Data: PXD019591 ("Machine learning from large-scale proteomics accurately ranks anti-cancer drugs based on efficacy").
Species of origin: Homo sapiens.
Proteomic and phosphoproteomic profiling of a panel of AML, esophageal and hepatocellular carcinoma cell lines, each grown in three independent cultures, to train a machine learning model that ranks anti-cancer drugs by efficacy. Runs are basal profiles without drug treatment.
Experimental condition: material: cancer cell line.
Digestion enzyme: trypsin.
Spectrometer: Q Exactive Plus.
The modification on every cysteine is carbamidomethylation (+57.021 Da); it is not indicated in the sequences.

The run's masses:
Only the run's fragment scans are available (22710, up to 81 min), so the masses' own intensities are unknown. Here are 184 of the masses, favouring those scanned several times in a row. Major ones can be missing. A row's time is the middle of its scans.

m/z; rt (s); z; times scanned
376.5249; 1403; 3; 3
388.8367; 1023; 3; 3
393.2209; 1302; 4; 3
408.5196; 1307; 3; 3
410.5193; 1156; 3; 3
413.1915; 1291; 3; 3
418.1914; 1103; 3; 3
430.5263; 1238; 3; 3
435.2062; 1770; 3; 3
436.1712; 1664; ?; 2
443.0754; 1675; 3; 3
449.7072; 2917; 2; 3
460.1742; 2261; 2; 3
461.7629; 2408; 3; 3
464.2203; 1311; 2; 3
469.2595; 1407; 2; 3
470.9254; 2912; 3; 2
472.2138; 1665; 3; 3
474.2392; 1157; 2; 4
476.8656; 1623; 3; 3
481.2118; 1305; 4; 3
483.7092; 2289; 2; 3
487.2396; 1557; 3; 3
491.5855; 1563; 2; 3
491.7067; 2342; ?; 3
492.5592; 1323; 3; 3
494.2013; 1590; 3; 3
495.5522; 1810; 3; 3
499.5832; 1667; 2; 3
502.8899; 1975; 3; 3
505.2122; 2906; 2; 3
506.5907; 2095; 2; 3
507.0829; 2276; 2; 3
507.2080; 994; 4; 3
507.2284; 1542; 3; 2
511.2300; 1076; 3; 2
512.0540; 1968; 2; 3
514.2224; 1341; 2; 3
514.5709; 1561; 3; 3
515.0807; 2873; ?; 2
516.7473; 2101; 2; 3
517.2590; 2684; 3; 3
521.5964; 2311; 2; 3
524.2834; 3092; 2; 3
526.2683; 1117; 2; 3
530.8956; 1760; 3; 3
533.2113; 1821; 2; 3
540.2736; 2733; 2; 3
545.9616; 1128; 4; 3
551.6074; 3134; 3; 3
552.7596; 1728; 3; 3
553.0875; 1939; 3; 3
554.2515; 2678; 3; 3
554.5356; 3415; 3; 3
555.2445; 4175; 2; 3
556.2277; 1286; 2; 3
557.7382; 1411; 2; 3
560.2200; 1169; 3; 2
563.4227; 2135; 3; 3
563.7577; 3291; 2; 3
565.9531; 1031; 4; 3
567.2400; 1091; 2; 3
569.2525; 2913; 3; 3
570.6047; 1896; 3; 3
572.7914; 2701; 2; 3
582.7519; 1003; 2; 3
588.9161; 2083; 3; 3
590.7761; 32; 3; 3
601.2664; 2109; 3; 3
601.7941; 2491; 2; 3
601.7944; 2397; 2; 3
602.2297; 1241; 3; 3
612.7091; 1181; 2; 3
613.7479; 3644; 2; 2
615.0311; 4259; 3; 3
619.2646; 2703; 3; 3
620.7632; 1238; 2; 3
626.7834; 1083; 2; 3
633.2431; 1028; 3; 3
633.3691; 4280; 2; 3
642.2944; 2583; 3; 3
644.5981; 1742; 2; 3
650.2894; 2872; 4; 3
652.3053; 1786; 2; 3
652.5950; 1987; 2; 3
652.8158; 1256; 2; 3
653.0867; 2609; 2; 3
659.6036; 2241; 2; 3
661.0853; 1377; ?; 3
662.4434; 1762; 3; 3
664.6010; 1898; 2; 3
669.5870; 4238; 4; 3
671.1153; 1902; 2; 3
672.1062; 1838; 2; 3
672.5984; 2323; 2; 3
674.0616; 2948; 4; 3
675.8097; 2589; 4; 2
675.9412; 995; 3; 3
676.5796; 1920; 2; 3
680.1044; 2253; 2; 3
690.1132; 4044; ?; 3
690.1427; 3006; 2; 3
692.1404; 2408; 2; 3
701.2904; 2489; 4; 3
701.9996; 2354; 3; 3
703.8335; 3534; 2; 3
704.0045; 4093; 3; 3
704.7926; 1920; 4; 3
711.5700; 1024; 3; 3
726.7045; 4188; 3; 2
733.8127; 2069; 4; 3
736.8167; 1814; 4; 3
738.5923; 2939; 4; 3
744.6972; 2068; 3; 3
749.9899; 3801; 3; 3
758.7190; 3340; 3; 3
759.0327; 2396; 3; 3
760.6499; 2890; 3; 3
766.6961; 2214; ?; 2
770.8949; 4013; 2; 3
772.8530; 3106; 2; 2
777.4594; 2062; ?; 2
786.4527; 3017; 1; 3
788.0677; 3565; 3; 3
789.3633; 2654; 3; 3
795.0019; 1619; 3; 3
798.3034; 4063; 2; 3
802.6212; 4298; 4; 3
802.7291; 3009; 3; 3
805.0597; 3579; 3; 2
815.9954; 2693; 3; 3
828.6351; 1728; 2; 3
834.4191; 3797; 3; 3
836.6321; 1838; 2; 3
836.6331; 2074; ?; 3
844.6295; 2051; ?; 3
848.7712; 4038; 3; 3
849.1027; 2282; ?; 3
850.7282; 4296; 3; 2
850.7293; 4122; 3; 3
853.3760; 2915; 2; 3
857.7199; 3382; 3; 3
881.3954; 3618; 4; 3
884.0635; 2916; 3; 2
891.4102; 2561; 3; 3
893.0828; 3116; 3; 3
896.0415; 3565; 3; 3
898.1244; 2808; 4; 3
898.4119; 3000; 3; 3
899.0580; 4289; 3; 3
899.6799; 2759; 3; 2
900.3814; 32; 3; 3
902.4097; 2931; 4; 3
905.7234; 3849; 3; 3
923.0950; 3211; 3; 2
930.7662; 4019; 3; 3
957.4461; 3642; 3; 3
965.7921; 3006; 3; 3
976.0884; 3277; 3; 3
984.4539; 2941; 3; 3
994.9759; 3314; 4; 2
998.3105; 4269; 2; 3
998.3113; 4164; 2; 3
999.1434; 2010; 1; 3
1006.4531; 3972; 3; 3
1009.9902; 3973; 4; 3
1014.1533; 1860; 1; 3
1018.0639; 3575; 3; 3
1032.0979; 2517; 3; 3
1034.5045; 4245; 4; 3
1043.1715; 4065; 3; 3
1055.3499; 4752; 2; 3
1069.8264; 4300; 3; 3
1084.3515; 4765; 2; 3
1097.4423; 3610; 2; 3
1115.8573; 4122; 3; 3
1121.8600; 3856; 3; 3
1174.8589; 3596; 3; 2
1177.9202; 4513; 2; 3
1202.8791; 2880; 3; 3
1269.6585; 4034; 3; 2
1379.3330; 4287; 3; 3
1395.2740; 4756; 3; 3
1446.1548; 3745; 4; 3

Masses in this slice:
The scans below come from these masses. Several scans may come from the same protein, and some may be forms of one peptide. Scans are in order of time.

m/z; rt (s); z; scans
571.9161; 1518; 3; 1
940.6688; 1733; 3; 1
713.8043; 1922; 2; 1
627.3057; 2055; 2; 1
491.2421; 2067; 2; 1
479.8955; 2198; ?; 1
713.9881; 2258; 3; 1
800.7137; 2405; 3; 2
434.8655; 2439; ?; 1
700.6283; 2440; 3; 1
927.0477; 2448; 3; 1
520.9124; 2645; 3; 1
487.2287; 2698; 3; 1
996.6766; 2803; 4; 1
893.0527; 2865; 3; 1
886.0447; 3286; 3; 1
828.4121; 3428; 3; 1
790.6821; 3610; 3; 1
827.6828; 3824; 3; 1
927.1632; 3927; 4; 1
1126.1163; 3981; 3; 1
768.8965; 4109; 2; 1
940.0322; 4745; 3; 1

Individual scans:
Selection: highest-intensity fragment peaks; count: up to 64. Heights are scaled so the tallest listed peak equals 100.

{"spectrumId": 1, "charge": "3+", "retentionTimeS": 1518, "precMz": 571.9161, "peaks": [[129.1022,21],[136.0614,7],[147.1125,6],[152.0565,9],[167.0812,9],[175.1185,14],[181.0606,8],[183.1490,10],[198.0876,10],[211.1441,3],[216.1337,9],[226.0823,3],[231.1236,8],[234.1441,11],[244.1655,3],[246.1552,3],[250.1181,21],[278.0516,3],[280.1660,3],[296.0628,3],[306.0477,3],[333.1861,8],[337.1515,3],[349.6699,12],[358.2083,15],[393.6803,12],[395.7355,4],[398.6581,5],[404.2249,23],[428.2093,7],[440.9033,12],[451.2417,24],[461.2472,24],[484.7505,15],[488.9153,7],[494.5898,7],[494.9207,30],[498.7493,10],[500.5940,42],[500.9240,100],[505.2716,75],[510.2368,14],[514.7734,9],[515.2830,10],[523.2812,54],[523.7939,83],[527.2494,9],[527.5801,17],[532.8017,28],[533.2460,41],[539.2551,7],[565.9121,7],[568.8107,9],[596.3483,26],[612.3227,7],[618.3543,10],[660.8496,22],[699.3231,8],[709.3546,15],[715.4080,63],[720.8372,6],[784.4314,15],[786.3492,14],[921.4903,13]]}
Peak annotations: 175.1185 y1 +R | 246.1552 y2 +A | 333.1861 y3 +S | 404.2249 y4 +A | 505.2716 y5 +T | 618.3543 y6 +L | 715.4080 y7 +P | 358.2083 y7++ | 510.2368 y9++ +HS(+79.97) | 296.0628 b2 +QS(+79.97) | 784.4314 y8-H3PO4 | 921.4903 y9-H3PO4 | 461.2472 y9-H3PO4++ | 568.8107 y11-H3PO4++ | 612.3227 y12-H3PO4++ | 660.8496 y13-H3PO4++ | 198.0876 b2-H3PO4 | 278.0516 b2-H2O | 539.2551 prec-H3PO4+++ | 565.9121 prec-H2O+++
Putative IDs:
#1 QS(+79.97)PSSKHS(+79.97)PLTASAR	99%
From: Histone-lysine N-methyltransferase, H3 lysine-79 specific (DOT1L, Q8TEK3)

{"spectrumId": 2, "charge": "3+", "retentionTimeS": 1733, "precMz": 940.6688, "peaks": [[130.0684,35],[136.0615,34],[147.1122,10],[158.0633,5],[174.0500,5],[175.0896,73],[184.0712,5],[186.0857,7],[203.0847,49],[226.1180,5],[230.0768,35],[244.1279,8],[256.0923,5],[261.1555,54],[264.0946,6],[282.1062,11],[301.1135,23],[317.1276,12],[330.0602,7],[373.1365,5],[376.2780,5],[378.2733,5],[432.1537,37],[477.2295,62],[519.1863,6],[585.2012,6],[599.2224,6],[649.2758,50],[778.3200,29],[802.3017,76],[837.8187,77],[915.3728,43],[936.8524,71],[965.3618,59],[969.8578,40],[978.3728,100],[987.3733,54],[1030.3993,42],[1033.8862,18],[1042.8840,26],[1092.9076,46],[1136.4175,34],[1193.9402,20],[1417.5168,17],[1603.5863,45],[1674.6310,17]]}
Peak annotations: 147.1122 y1 +K | 261.1555 y2 +N | 477.2295 y4 +SE | 649.2758 y6 +GD | 778.3200 y7 +E | 915.3728 y8 +H | 1030.3993 y9 +D | 1417.5168 y12 +EEE | 1603.5863 y14 +GE | 802.3017 y14++ | 1674.6310 y15 +A | 837.8187 y15++ | 203.0847 b2 +MA | 317.1276 b3 +N | 432.1537 b4 +D | 519.1863 b5 +S | 244.1279 y2-NH3 | 936.8524 y17-H3PO4++ | 987.3733 y18-H3PO4++ | 175.0896 a2 | 186.0857 internal AN | 230.0768 internal ND | 301.1135 internal AND
Putative IDs:
#1 MANDSTETS(+79.97)EAGEEEEDHEGDSENK	95%
From: Synaptic vesicle membrane protein VAT-1 homolog-like (VAT1L, Q9HCJ6)

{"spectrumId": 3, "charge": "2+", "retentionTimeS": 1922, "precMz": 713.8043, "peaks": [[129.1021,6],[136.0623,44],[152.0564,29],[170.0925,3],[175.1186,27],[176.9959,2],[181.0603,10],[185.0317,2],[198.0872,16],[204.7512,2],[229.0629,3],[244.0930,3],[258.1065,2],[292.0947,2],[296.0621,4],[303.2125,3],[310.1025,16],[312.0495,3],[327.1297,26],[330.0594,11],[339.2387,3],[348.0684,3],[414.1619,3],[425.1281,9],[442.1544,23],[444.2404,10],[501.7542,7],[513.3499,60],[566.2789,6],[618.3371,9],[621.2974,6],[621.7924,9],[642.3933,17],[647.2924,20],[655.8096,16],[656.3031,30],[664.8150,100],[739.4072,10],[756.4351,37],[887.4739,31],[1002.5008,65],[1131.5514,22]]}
Peak annotations: 175.1186 y1 +R | 303.2125 y2 +K | 513.3499 y4 +PL | 642.3933 y5 +E | 756.4351 y6 +N | 887.4739 y7 +M | 444.2404 y7++ | 1002.5008 y8 +D | 501.7542 y8++ | 1131.5514 y9 +E | 566.2789 y9++ | 296.0621 b2 +S(+79.97)Q | 739.4072 y6-NH3 | 621.2974 y10-H2O++ | 621.7924 y10-NH3++ | 198.0872 b2-H3PO4 | 327.1297 b3-H3PO4 | 442.1544 b4-H3PO4 | 664.8150 prec-H3PO4++ | 244.0930 internal NE | 258.1065 internal QE | 339.2387 internal PLK
Putative IDs:
#1 S(+79.97)QEDMNEPLKR	99%
From: CLIP-associating protein 2 (CLASP2, O75122)

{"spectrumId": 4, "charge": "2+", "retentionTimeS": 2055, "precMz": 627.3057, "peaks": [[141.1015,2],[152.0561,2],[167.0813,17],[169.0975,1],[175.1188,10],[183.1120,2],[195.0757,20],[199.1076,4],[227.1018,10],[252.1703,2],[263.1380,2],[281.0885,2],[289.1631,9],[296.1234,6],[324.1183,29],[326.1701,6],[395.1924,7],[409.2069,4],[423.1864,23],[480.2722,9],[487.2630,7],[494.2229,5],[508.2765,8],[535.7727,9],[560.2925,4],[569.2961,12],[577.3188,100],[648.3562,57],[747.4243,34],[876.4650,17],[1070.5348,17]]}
Peak annotations: 175.1188 y1 +R | 577.3188 y5 | 289.1631 y5++ | 648.3562 y6 +A | 747.4243 y7 +V | 876.4650 y8 +E | 487.2630 y9++ +P | 281.0885 b2 +LS(+79.97) | 560.2925 y5-NH3 | 183.1120 b2-H3PO4 | 409.2069 b4-H3PO4 | 508.2765 b5-H3PO4 | 141.1015 internal AP-CO | 169.0975 internal AP | 199.1076 internal PE-CO | 227.1018 internal PE | 326.1701 internal PEV
Putative IDs:
#1 LS(+79.97)PEVAPPAHR	99%
From: Smad nuclear-interacting protein 1 (SNIP1, Q8TAD8)

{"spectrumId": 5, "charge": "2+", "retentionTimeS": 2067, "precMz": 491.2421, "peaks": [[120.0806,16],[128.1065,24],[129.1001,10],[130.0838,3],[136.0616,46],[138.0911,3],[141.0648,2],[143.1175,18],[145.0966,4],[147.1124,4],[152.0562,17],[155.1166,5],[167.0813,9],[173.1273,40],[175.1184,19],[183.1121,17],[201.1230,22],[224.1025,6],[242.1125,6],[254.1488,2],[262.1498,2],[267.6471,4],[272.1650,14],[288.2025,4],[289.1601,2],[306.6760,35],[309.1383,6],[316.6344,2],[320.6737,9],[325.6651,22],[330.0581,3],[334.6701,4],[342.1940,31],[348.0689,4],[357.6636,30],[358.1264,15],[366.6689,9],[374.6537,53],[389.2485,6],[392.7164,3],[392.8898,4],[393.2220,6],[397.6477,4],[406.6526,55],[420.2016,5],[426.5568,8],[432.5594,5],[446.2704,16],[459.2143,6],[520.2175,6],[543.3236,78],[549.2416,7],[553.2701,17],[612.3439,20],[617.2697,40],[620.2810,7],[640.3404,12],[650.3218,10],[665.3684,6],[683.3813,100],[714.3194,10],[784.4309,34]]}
Peak annotations: 175.1184 y1 +R | 288.2025 y2 +L | 389.2485 y3 +T | 446.2704 y4 +G | 543.3236 y5 +P | 201.1230 b2 +VT | 612.3439 y6-H3PO4 | 306.6760 y6-H3PO4++ | 683.3813 y7-H3PO4 | 342.1940 y7-H3PO4++ | 784.4309 y8-H3PO4 | 392.7164 y8-H3PO4++ | 183.1121 b2-H2O | 254.1488 b3-H2O | 173.1273 a2
Putative IDs:
#1 VTAS(+79.97)PGTLR	99%
From: Isoform 2 of Splicing factor, suppressor of white-apricot homolog (SFSWAP, Q12872-2)

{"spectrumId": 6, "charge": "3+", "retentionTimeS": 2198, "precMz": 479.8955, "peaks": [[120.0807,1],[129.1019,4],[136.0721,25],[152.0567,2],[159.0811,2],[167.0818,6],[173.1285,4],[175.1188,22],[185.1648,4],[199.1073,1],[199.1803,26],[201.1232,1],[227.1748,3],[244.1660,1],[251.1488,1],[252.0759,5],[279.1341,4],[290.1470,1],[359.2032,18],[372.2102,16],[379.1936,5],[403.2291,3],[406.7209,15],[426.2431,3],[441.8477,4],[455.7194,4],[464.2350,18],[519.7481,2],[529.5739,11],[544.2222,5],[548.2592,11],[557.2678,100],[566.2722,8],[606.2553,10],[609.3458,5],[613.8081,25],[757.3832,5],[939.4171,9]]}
Peak annotations: 175.1188 y1 +R | 290.1470 y2 +D | 403.2291 y3 +L | 372.2102 y6++ +PSR | 606.2553 y10++ | 227.1748 b2 +II | 406.7209 y7-H3PO4++ | 464.2350 y8-H3PO4++ | 557.2678 y10-H3PO4++ | 613.8081 y11-H3PO4++ | 199.1803 a2
Putative IDs:
#1 IIGEDS(+79.97)PSRLDR	98%
From: Nuclear receptor corepressor 2 (NCOR2, Q9Y618)

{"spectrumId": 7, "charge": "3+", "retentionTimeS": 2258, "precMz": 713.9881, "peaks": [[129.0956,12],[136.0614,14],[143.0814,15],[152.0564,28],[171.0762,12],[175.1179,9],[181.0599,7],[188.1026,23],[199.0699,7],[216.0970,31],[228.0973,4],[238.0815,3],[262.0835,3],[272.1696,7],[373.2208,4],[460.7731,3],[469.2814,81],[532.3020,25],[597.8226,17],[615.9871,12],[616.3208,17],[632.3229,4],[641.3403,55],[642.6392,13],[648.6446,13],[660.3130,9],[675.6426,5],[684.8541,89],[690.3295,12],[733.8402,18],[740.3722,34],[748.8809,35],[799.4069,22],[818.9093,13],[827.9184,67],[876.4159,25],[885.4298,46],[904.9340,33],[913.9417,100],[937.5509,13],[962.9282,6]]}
Peak annotations: 175.1179 y1 +R | 272.1696 y2 +P | 373.2208 y3 +T | 937.5509 y8 | 469.2814 y8++ | 690.3295 y12++ | 733.8402 y13++ +S | 962.9282 y18++ | 216.0970 b2 +NT | 460.7731 y8-NH3++ | 532.3020 y10-H2O++ | 597.8226 y11-H2O++ | 641.3403 y12-H3PO4++ | 684.8541 y13-H3PO4++ | 748.8809 y14-H3PO4++ | 799.4069 y15-H3PO4++ | 827.9184 y16-H3PO4++ | 885.4298 y17-H3PO4++ | 913.9417 y18-H3PO4++ | 199.0699 b2-NH3 | 188.1026 a2
Putative IDs:
#1 NTGN(+0.98)GTQSS(+79.97)MGSPLTRPTPR	90%
From: CLIP-associating protein 2 (CLASP2, O75122)

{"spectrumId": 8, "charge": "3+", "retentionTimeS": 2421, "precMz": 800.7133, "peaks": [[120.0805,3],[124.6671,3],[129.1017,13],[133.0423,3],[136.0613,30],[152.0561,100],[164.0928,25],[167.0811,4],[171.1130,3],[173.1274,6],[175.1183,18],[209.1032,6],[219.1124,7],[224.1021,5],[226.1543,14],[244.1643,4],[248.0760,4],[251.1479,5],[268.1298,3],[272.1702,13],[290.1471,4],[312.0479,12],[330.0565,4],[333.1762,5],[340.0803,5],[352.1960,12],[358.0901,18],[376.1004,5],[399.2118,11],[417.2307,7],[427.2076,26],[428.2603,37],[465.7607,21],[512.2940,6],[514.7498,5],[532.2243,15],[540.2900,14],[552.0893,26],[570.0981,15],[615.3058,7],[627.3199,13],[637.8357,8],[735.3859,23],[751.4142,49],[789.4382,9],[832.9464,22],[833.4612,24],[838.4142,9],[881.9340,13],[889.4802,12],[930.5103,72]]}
Peak annotations: 175.1183 y1 +R | 428.2603 y4 +PGV | 514.7498 y10++ | 219.1124 b2 +FA | 290.1471 b3 +A | 427.2076 b4 +H | 540.2900 b5 +I | 627.3199 b6 +S | 833.4612 y9-H3PO4 | 417.2307 y9-H3PO4++ | 930.5103 y10-H3PO4 | 465.7607 y10-H3PO4++ | 838.4142 y17-H3PO4++ | 881.9340 y18-H3PO4++ | 637.8357 b13-H3PO4++ | 399.2118 a4 | 512.2940 a5 | 120.0805 immonium F
Putative IDs:
#1 FAAHISPAQGS(+79.97)PKPPPAAS(+79.97)PGVR	85%
From: Transcription factor EB (TFEB, P19484)

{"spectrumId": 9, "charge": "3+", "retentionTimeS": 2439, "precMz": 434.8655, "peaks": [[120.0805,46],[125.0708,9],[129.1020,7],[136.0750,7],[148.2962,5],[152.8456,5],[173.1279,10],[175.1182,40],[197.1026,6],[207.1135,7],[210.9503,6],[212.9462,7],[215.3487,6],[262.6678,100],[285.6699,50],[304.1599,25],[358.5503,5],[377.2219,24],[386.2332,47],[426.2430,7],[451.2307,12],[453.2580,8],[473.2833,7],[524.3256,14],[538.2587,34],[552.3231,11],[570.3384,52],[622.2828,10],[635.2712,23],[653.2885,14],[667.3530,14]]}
Peak annotations: 175.1182 y1 +R | 304.1599 y2 +E | 451.2307 y3 +F | 538.2587 y4 +S | 653.2885 y5 +D | 635.2712 y5-H2O | 197.1026 b2-NH3 | 453.2580 b5-H3PO4 | 552.3231 b6-H3PO4 | 667.3530 b7-H3PO4 | 120.0805 immonium F
Putative IDs:
#1 GRLGS(+79.97)VDSFER	98%
From: TBC1 domain family member 4 (TBC1D4, O60343)

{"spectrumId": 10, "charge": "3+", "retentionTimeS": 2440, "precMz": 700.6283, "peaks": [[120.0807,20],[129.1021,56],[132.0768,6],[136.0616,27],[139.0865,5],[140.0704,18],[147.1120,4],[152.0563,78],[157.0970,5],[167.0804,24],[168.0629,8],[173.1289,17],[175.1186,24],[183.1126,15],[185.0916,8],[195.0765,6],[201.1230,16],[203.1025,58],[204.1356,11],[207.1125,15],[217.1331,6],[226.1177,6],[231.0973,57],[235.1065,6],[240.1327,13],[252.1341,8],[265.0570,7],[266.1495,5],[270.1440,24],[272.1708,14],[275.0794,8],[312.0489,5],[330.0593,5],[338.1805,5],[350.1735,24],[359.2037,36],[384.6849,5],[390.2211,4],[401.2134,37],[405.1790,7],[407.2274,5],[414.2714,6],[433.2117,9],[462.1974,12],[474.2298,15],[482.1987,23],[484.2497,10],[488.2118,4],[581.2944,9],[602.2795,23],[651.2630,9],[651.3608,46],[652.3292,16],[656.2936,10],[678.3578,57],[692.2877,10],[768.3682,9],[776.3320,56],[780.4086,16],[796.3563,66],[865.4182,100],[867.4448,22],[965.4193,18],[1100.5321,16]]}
Peak annotations: 175.1186 y1 +R | 272.1708 y2 +P | 359.2037 y3 +S | 474.2298 y4 +D | 350.1735 y6++ +PQ | 482.1987 y8++ +PS(+79.97) | 231.0973 b2 +TE | 692.2877 b6 | 768.3682 y7-H3PO4 | 384.6849 y7-H3PO4++ | 865.4182 y8-H3PO4 | 433.2117 y8-H3PO4++ | 203.1025 a2 | 462.1974 internal MDKS | 120.0807 immonium F
Putative IDs:
#1 TEMDKSPFNSPS(+79.97)PQDSPR	99%
From: Nuclear factor 1 C-type (NFIC, P08651)

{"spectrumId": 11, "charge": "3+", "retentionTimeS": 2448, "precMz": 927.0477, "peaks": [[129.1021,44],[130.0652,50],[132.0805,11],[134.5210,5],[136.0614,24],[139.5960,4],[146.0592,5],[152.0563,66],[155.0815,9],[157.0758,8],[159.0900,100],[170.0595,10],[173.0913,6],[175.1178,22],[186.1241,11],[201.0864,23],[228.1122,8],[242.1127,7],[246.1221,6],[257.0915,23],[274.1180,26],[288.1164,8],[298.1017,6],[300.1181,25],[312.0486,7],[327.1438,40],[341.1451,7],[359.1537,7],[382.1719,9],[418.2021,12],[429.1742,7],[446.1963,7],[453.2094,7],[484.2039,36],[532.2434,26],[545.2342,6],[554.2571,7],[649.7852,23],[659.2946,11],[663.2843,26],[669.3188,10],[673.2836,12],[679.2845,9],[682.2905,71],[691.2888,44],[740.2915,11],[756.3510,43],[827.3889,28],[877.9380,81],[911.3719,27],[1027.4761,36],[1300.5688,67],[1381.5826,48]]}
Peak annotations: nothing assigned
Putative IDs: no confident match

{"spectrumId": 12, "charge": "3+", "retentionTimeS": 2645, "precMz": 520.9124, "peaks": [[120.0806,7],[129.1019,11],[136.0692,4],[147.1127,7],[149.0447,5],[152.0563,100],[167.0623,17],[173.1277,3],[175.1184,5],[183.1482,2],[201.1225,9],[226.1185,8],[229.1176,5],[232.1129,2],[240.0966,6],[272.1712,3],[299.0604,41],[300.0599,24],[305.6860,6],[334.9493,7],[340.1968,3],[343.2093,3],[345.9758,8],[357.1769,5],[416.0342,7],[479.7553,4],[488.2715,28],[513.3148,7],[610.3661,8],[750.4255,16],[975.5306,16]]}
Peak annotations: 175.1184 y1 +R | 272.1712 y2 +P | 343.2093 y3 +A | 513.3148 y5 +GL | 610.3661 y6 +P | 305.6860 y6++ | 229.1176 b2 +VE | 357.1769 b3 +Q | 340.1968 y7-H3PO4++ | 750.4255 y8-H3PO4 | 975.5306 y10-H3PO4 | 488.2715 y10-H3PO4++ | 201.1225 a2
Putative IDs:
#1 VEQMPQAS(+79.97)PGLAPR	99%
From: MICAL-like protein 1 (MICALL1, Q8N3F8)

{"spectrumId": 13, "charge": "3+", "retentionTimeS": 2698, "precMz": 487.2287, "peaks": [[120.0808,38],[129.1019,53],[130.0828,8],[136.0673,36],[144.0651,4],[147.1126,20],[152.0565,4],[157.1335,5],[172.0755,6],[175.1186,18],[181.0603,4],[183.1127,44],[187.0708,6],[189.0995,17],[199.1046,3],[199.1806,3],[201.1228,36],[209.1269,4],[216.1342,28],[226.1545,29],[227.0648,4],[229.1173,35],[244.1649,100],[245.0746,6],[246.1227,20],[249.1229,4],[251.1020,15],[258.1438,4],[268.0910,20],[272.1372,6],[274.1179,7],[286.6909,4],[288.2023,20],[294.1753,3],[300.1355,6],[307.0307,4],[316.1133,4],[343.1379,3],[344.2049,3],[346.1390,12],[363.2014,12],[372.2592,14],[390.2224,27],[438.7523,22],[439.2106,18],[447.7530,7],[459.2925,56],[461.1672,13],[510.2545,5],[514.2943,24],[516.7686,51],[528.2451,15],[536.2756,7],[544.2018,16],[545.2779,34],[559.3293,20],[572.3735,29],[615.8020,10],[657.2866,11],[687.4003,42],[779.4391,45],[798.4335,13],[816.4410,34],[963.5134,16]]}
Peak annotations: 147.1126 y1 +K | 244.1649 y2 +P | 372.2592 y3 +K | 459.2925 y4 +S | 572.3735 y5 +L | 286.6909 y5++ | 687.4003 y6 +D | 344.2049 y6++ | 816.4410 y7 +E | 963.5134 y8 +F | 229.1173 b2 +LD | 657.2866 b11++ | 129.1019 y1-H2O | 226.1545 y2-H2O | 798.4335 y7-H2O | 516.7686 y9-H3PO4++ | 201.1228 a2 | 216.1342 internal SK | 227.0648 internal ED-H2O | 245.0746 internal ED | 120.0808 immonium F
Putative IDs:
#1 LDTS(+79.97)FEDLSKPK	95%
From: Ribonuclease P protein subunit p38 (RPP38, P78345)

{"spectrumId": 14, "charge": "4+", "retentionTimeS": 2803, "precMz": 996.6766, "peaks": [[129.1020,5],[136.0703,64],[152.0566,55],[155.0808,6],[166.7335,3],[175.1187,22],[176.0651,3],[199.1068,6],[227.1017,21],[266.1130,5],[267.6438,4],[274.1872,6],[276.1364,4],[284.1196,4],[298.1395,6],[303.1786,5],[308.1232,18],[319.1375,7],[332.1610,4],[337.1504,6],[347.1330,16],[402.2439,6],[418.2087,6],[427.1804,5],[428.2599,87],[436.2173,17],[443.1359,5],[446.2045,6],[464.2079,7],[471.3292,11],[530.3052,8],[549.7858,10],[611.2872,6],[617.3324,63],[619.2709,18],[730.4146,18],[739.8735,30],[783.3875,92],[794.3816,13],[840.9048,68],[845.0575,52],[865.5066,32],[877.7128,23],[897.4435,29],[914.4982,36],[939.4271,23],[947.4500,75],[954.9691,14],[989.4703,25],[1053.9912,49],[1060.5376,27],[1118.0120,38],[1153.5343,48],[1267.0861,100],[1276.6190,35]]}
Peak annotations: 175.1187 y1 +R | 274.1872 y2 +V | 428.2599 y4 +GP | 549.7858 y11++ | 739.8735 y15++ | 783.3875 y16++ +S | 840.9048 y17++ +D | 897.4435 y18++ +L | 954.9691 y19++ +D | 877.7128 y25+++ | 464.2079 b5 | 611.2872 b6 +F | 989.4703 y20-H3PO4++ | 1053.9912 y21-H3PO4++ | 1267.0861 y25-H3PO4++ | 347.1330 b4-H2O | 446.2045 b5-H2O | 436.2173 a5 | 155.0808 internal GP | 199.1068 internal PE-CO | 227.1017 internal PE | 298.1395 internal PEA | 308.1232 internal GSY | 427.1804 internal EPEA
Putative IDs:
#1 GGSYVFQSDEGPEPEAEES(+79.97)DLDSGSVHSASGRPDGPVR	90%
From: Chromodomain-helicase-DNA-binding protein 3 (CHD3, Q12873)

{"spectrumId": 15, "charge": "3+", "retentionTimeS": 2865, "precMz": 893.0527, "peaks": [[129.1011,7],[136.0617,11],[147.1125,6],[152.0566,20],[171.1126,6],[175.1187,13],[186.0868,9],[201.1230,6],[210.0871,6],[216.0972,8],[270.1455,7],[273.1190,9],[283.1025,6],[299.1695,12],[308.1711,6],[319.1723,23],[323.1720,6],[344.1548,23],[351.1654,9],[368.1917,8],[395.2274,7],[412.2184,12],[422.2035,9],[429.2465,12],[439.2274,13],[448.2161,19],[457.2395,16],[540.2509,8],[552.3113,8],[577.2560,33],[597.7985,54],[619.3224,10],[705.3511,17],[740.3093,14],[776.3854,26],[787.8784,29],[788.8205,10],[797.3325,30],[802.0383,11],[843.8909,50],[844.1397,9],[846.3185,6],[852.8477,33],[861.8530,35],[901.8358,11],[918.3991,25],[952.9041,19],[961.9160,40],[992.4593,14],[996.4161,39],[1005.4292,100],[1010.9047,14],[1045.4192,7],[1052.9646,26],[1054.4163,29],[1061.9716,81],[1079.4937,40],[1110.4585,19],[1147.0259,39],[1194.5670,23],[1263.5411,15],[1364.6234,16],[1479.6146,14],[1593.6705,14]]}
Peak annotations: 175.1187 y1 +R | 319.1723 y3 +GS | 448.2161 y4 +E | 577.2560 y5 +E | 705.3511 y6 +K | 776.3854 y7 +A | 992.4593 y9 +SE | 1079.4937 y10 +S | 540.2509 y10++ | 846.3185 y15++ | 1010.9047 y18++ +SIE | 1054.4163 y19++ +S | 344.1548 b4 | 457.2395 b5 +L | 216.0972 y4-NH3++ | 1263.5411 y12-H3PO4 | 1479.6146 y14-H3PO4 | 740.3093 y14-H3PO4++ | 1593.6705 y15-H3PO4 | 797.3325 y15-H3PO4++ | 861.8530 y16-H3PO4++ | 901.8358 y16-H2O++ | 918.3991 y17-H3PO4++ | 961.9160 y18-H3PO4++ | 1005.4292 y19-H3PO4++ | 1045.4192 y19-H2O++ | 1061.9716 y20-H3PO4++ | 1147.0259 y22-H3PO4++ | 439.2274 b5-H2O | 552.3113 b6-H2O | 429.2465 a5 | 171.1126 internal GL | 186.0868 internal QG | 201.1230 internal LS | 273.1190 internal SQG | 299.1695 internal QGL
Putative IDs:
#1 ASQGLLSSIENSES(+79.97)DSSEAKEEGSR	80%
#2 ASQGLLSSIENS(+79.97)ESDSSEAKEEGSR	15%
The site of the modification is ambiguous.
From: Telomere-associated protein RIF1 (RIF1, Q5UIP0)

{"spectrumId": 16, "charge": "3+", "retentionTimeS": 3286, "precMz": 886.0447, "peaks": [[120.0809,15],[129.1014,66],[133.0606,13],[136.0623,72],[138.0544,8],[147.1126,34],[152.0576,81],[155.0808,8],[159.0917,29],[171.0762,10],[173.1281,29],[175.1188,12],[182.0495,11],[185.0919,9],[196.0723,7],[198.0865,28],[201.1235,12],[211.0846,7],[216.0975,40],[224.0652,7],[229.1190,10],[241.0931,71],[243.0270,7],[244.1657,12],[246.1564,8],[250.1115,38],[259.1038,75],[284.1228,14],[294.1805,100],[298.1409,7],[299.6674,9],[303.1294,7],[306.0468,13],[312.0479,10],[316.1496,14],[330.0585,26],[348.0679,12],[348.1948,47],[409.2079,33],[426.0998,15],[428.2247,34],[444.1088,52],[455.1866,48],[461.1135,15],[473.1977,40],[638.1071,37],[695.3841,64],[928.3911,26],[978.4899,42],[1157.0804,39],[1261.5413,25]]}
Peak annotations: nothing assigned
Putative IDs: not identified

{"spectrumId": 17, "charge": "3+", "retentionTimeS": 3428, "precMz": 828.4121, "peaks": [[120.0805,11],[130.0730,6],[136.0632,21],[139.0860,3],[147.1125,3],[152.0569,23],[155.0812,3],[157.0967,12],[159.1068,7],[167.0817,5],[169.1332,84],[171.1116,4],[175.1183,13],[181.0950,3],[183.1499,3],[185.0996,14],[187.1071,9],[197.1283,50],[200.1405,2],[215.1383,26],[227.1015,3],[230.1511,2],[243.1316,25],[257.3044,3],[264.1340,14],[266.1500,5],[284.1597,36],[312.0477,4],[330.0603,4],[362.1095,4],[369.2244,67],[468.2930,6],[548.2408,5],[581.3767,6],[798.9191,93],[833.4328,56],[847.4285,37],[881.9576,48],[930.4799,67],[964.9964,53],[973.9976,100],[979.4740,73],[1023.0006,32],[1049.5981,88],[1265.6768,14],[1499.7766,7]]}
Peak annotations: 175.1183 y1 +R | 369.2244 y3 +PP | 468.2930 y4 +V | 581.3767 y5 +L | 1049.5981 y9 | 1265.6768 y11 +TD | 1499.7766 y13 +PH | 798.9191 y14++ +P | 979.4740 y17++ +PPS(+79.97) | 1023.0006 y18++ +S | 243.1316 b2 +LE | 833.4328 y15-H3PO4++ | 881.9576 y16-H3PO4++ | 930.4799 y17-H3PO4++ | 973.9976 y18-H3PO4++ | 215.1383 a2 | 169.1332 internal PV-CO | 187.1071 internal VS | 197.1283 internal PV | 227.1015 internal EP | 266.1500 internal PVS-H2O | 284.1597 internal PVS | 362.1095 internal PPS(+79.97)
Putative IDs:
#1 LEPVSPPS(+79.97)PPHTDPELELVPPR	99%
From: Nuclear receptor corepressor 2 (NCOR2, Q9Y618)

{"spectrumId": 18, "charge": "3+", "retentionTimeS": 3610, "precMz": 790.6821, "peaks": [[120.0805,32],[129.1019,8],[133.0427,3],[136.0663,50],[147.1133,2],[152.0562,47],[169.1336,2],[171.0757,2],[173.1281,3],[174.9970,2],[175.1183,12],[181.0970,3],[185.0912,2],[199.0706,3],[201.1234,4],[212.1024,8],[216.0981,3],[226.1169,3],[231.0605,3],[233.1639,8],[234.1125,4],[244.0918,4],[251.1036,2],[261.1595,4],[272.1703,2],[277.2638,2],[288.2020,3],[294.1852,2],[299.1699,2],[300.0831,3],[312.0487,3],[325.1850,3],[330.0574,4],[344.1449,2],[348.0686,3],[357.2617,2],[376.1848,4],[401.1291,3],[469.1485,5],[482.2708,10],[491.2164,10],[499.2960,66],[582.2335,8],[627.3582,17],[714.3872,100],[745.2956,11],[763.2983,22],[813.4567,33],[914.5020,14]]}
Peak annotations: 175.1183 y1 +R | 288.2020 y2 +L | 499.2960 y4 +PN | 627.3582 y5 +Q | 714.3872 y6 +S | 813.4567 y7 +V | 914.5020 y8 +T | 251.1036 b2 +YS | 482.2708 y4-NH3 | 173.1281 internal TV-CO | 201.1234 internal TV | 212.1024 internal PN | 216.0981 internal SQ | 226.1169 internal QP | 231.0605 internal DD | 233.1639 internal IF-CO | 261.1595 internal IF | 325.1850 internal PNL | 344.1449 internal LDD | 376.1848 internal FLD | 120.0805 immonium F | 133.0427 immonium C(cam)
Putative IDs:
#1 YSSCSTIFLDDS(+79.97)TVSQPNLR	35%
#2 YSSCS(+79.97)TIFLDDSTVSQPNLR	20%
#3 YSS(+79.97)CSTIFLDDSTVSQPNLR	15%
#4 YSSCST(+79.97)IFLDDSTVSQPNLR	15%
The site of the modification is ambiguous.
From: Cyclin-Y-like protein 1 (CCNYL1, Q8N7R7)

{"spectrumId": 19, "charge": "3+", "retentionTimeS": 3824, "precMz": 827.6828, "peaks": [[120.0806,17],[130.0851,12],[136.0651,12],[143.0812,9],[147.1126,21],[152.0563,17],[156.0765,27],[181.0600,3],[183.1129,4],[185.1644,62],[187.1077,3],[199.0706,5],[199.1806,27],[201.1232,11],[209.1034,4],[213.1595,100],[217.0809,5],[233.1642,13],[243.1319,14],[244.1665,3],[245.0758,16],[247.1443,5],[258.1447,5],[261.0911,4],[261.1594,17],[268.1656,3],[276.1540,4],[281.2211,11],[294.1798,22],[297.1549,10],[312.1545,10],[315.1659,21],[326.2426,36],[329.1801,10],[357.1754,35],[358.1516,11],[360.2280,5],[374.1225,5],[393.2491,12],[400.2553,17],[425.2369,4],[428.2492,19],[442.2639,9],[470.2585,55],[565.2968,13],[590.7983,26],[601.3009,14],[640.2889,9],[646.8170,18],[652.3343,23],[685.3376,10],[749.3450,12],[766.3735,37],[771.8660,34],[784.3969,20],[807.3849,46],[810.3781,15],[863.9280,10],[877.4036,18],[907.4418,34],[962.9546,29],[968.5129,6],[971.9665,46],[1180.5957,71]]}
Peak annotations: 147.1126 y1 +K | 294.1798 y2 +F | 393.2491 y3 +V | 565.2968 y5 +GD | 652.3343 y6 +S | 766.3735 y7 +N | 201.1232 b2 +VT | 315.1659 b3 +N | 428.2492 b4 +I | 130.0851 y1-NH3 | 749.3450 y7-NH3 | 877.4036 y8-NH3 | 183.1129 b2-H2O | 297.1549 b3-H2O | 400.2553 a4 | 329.1801 internal TNI | 442.2639 internal TNII | 120.0806 immonium F
Putative IDs:
#1 VTNIIS(+79.97)FDDEEDEQNSGDVFK	90%
From: Sorting nexin-29 (SNX29, Q8TEQ0)

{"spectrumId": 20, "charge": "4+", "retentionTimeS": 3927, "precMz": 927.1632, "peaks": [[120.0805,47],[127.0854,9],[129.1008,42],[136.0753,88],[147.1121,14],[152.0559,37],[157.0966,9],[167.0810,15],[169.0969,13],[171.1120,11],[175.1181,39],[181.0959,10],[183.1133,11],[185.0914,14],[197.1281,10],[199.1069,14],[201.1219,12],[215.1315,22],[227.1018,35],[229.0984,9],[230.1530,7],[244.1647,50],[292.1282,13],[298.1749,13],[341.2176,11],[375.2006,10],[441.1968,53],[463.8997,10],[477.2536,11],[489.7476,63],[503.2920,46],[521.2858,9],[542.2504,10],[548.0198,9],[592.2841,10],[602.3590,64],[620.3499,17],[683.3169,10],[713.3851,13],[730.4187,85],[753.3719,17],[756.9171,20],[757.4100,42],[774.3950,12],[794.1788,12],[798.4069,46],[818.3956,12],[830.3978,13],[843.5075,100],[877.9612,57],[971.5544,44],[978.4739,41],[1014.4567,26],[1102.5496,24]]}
Peak annotations: 175.1181 y1 +R | 503.2920 y4 +NTL | 602.3590 y5 +V | 730.4187 y6 +Q | 843.5075 y7 +L | 971.5544 y8 +Q | 215.1315 b4++ | 713.3851 y6-NH3 | 341.2176 internal LQV | 441.1968 internal PEVD | 136.0753 immonium Y
Putative IDs:
#1 RKGSDDDGGDS(+79.97)PVQDIDT(+79.97)PEVDLYQLQVNTLR	35%
#2 RKGS(+79.97)DDDGGDS(+79.97)PVQDIDTPEVDLYQLQVNTLR	10%
#3 RKGSDDDGGDS(+79.97)PVQDIDTPEVDLY(+79.97)QLQVNTLR	10%
The site of the modification is ambiguous.
From: Histone deacetylase complex subunit SAP30 (SAP30, O75446), if the peptide is right

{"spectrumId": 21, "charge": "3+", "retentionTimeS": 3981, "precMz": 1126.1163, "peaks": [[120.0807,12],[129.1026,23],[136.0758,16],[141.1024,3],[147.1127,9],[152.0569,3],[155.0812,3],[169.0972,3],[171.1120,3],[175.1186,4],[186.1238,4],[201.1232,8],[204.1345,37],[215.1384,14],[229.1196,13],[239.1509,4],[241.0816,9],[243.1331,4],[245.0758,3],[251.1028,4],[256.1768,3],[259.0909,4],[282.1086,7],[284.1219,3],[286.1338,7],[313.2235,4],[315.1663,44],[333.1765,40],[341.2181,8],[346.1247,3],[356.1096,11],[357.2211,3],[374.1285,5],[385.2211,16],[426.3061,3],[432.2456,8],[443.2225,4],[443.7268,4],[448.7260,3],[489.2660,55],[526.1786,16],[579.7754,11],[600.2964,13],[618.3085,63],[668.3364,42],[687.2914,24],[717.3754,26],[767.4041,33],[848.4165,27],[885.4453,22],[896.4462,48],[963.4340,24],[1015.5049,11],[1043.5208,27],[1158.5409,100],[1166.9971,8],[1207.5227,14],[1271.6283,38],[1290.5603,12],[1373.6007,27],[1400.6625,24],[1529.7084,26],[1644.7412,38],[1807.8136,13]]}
Peak annotations: 147.1127 y1 +K | 204.1345 y2 +G | 333.1765 y3 +E | 432.2456 y4 +V | 489.2660 y5 +G | 618.3085 y6 +E | 717.3754 y7 +V | 848.4165 y8 +M | 963.4340 y9 +D | 1207.5227 y11 +DE | 256.1768 b2 +VR | 385.2211 b3 +E | 668.3364 b6 +PGE | 767.4041 b7 +V | 896.4462 b8 +E | 448.7260 b8++ | 1043.5208 b9 +F | 1158.5409 b10 +D | 579.7754 b10++ | 1271.6283 b11 +I | 1400.6625 b12 +E | 1529.7084 b13 +E | 1644.7412 b14 +D | 1807.8136 b15 +Y | 129.1026 y1-H2O | 186.1238 y2-H2O | 315.1663 y3-H2O | 600.2964 y6-H2O | 1290.5603 y12-H3PO4 | 239.1509 b2-NH3 | 120.0807 b2-NH3++ | 357.2211 a3 | 155.0812 internal PG | 201.1232 internal EV-CO | 215.1384 internal IE-CO | 229.1196 internal EV | 241.0816 internal EE-H2O | 243.1331 internal IE | 245.0758 internal ED | 259.0909 internal EE | 284.1219 internal EPG | 136.0758 immonium Y
Putative IDs:
#1 VREPGEVEFDIEEDYT(+79.97)T(+79.97)DEDMVEGVEGK	60%
#2 VREPGEVEFDIEEDY(+79.97)TT(+79.97)DEDMVEGVEGK	25%
#3 VREPGEVEFDIEEDY(+79.97)T(+79.97)TDEDMVEGVEGK	10%
The site of the modification is ambiguous.
From: Histone lysine demethylase PHF8 (PHF8, Q9UPP1)

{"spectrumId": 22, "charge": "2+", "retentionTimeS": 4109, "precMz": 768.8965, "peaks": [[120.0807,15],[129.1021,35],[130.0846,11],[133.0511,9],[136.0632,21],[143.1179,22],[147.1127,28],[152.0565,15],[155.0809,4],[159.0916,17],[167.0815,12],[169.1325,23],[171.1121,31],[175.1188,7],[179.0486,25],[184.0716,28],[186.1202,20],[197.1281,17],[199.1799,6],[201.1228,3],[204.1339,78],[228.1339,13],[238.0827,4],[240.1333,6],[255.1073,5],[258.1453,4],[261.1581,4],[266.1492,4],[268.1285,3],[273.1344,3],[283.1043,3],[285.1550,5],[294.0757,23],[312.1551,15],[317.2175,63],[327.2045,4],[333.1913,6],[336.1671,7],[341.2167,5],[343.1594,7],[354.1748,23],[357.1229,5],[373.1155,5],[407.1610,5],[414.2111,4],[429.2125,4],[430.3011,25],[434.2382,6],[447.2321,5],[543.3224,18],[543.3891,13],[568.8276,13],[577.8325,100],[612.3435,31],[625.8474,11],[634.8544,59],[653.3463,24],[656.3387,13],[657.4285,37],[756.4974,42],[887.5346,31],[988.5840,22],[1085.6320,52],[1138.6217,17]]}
Peak annotations: 147.1127 y1 +K | 204.1339 y2 +G | 317.2175 y3 +L | 430.3011 y4 +L | 543.3891 y5 +L | 657.4285 y6 +N | 756.4974 y7 +V | 887.5346 y8 +M | 988.5840 y9 +T | 1085.6320 y10 +P | 543.3224 y10++ | 171.1121 b2 +VA | 285.1550 b3 +N | 129.1021 y1-H2O | 130.0846 y1-NH3 | 577.8325 y11-H3PO4++ | 634.8544 y12-H3PO4++ | 268.1285 b3-NH3 | 354.1748 b4-H3PO4 | 143.1179 a2 | 228.1339 internal NL | 327.2045 internal VNL | 341.2167 internal NLL | 429.2125 internal PTMV | 656.3387 internal PTMVNL
Putative IDs:
#1 VANS(+79.97)PTMVNLLLGK	99%
From: Ankyrin repeat domain-containing protein 11 (ANKRD11, Q6UB99)

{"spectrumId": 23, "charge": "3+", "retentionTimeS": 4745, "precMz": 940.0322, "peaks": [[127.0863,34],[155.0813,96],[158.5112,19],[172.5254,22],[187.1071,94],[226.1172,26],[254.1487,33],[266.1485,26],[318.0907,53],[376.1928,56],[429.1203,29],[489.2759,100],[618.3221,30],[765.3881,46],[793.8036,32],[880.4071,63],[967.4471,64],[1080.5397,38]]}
Peak annotations: 376.1928 y3 +SNR | 489.2759 y4 +I | 618.3221 y5 +E | 765.3881 y6 +F | 880.4071 y7 +D | 967.4471 y8 +S | 1080.5397 y9 +L | 155.0813 b2 +GP | 254.1487 b3 +V | 127.0863 a2
Putative IDs:
#1 GPVPGDLS(+79.97)QTS(+79.97)EDQS(+79.97)LSDFEISNR	40%
#2 GPVPGDLS(+79.97)QT(+79.97)SEDQS(+79.97)LSDFEISNR	20%
#3 GPVPGDLSQT(+79.97)S(+79.97)EDQS(+79.97)LSDFEISNR	15%
#4 GPVPGDLS(+79.97)QT(+79.97)S(+79.97)EDQSLSDFEISNR	10%
The site of the modification is ambiguous.
From: Sorting nexin-29 (SNX29, Q8TEQ0)

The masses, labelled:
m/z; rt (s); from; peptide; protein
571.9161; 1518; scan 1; QS(+79.97)PSSKHS(+79.97)PLTASAR; DOT1L
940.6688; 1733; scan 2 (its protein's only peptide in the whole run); MANDSTETS(+79.97)EAGEEEEDHEGDSENK; VAT1L (rests on one peptide)
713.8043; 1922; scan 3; S(+79.97)QEDMNEPLKR; CLASP2
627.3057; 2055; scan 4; LS(+79.97)PEVAPPAHR; SNIP1
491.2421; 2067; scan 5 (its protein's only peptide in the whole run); VTAS(+79.97)PGTLR; SFSWAP (rests on one peptide)
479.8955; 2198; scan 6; IIGEDS(+79.97)PSRLDR; NCOR2
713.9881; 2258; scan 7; NTGN(+0.98)GTQSS(+79.97)MGSPLTRPTPR; CLASP2
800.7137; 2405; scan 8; FAAHISPAQGS(+79.97)PKPPPAAS(+79.97)PGVR; TFEB
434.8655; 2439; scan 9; GRLGS(+79.97)VDSFER; TBC1D4
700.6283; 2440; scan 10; TEMDKSPFNSPS(+79.97)PQDSPR; NFIC
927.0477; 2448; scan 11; no label; -
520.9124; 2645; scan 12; VEQMPQAS(+79.97)PGLAPR; MICALL1
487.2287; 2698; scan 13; LDTS(+79.97)FEDLSKPK; RPP38
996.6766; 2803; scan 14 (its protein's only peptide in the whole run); GGSYVFQSDEGPEPEAEES(+79.97)DLDSGSVHSASGRPDGPVR; CHD3 (rests on one peptide)
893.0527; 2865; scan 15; ASQGLLSSIENSES(+79.97)DSSEAKEEGSR (site uncertain); RIF1
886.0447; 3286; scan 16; no label; -
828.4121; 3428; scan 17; LEPVSPPS(+79.97)PPHTDPELELVPPR; NCOR2
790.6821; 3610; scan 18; YSSCSTIFLDDS(+79.97)TVSQPNLR (site uncertain); CCNYL1
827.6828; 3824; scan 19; VTNIIS(+79.97)FDDEEDEQNSGDVFK; SNX29
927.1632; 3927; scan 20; RKGSDDDGGDS(+79.97)PVQDIDT(+79.97)PEVDLYQLQVNTLR (only a guess); SAP30, if the peptide is right
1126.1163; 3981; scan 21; VREPGEVEFDIEEDYT(+79.97)T(+79.97)DEDMVEGVEGK (site uncertain); PHF8
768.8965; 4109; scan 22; VANS(+79.97)PTMVNLLLGK; ANKRD11
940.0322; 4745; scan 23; GPVPGDLS(+79.97)QTS(+79.97)EDQS(+79.97)LSDFEISNR (site uncertain); SNX29

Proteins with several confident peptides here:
- Scans 3 and 7: 2 peptides of CLIP-associating protein 2 (CLASP2, O75122). These scans cover residues 881-900 and 955-965 of its 1294 residues.
- Scans 6 and 17: 2 peptides of Nuclear receptor corepressor 2 (NCOR2, Q9Y618). These scans cover residues 145-166 and 1246-1257 of its 2514 residues.
- Scans 19 and 23: 2 peptides of Sorting nexin-29 (SNX29, Q8TEQ0). These scans cover residues 263-283 and 632-655 of its 813 residues.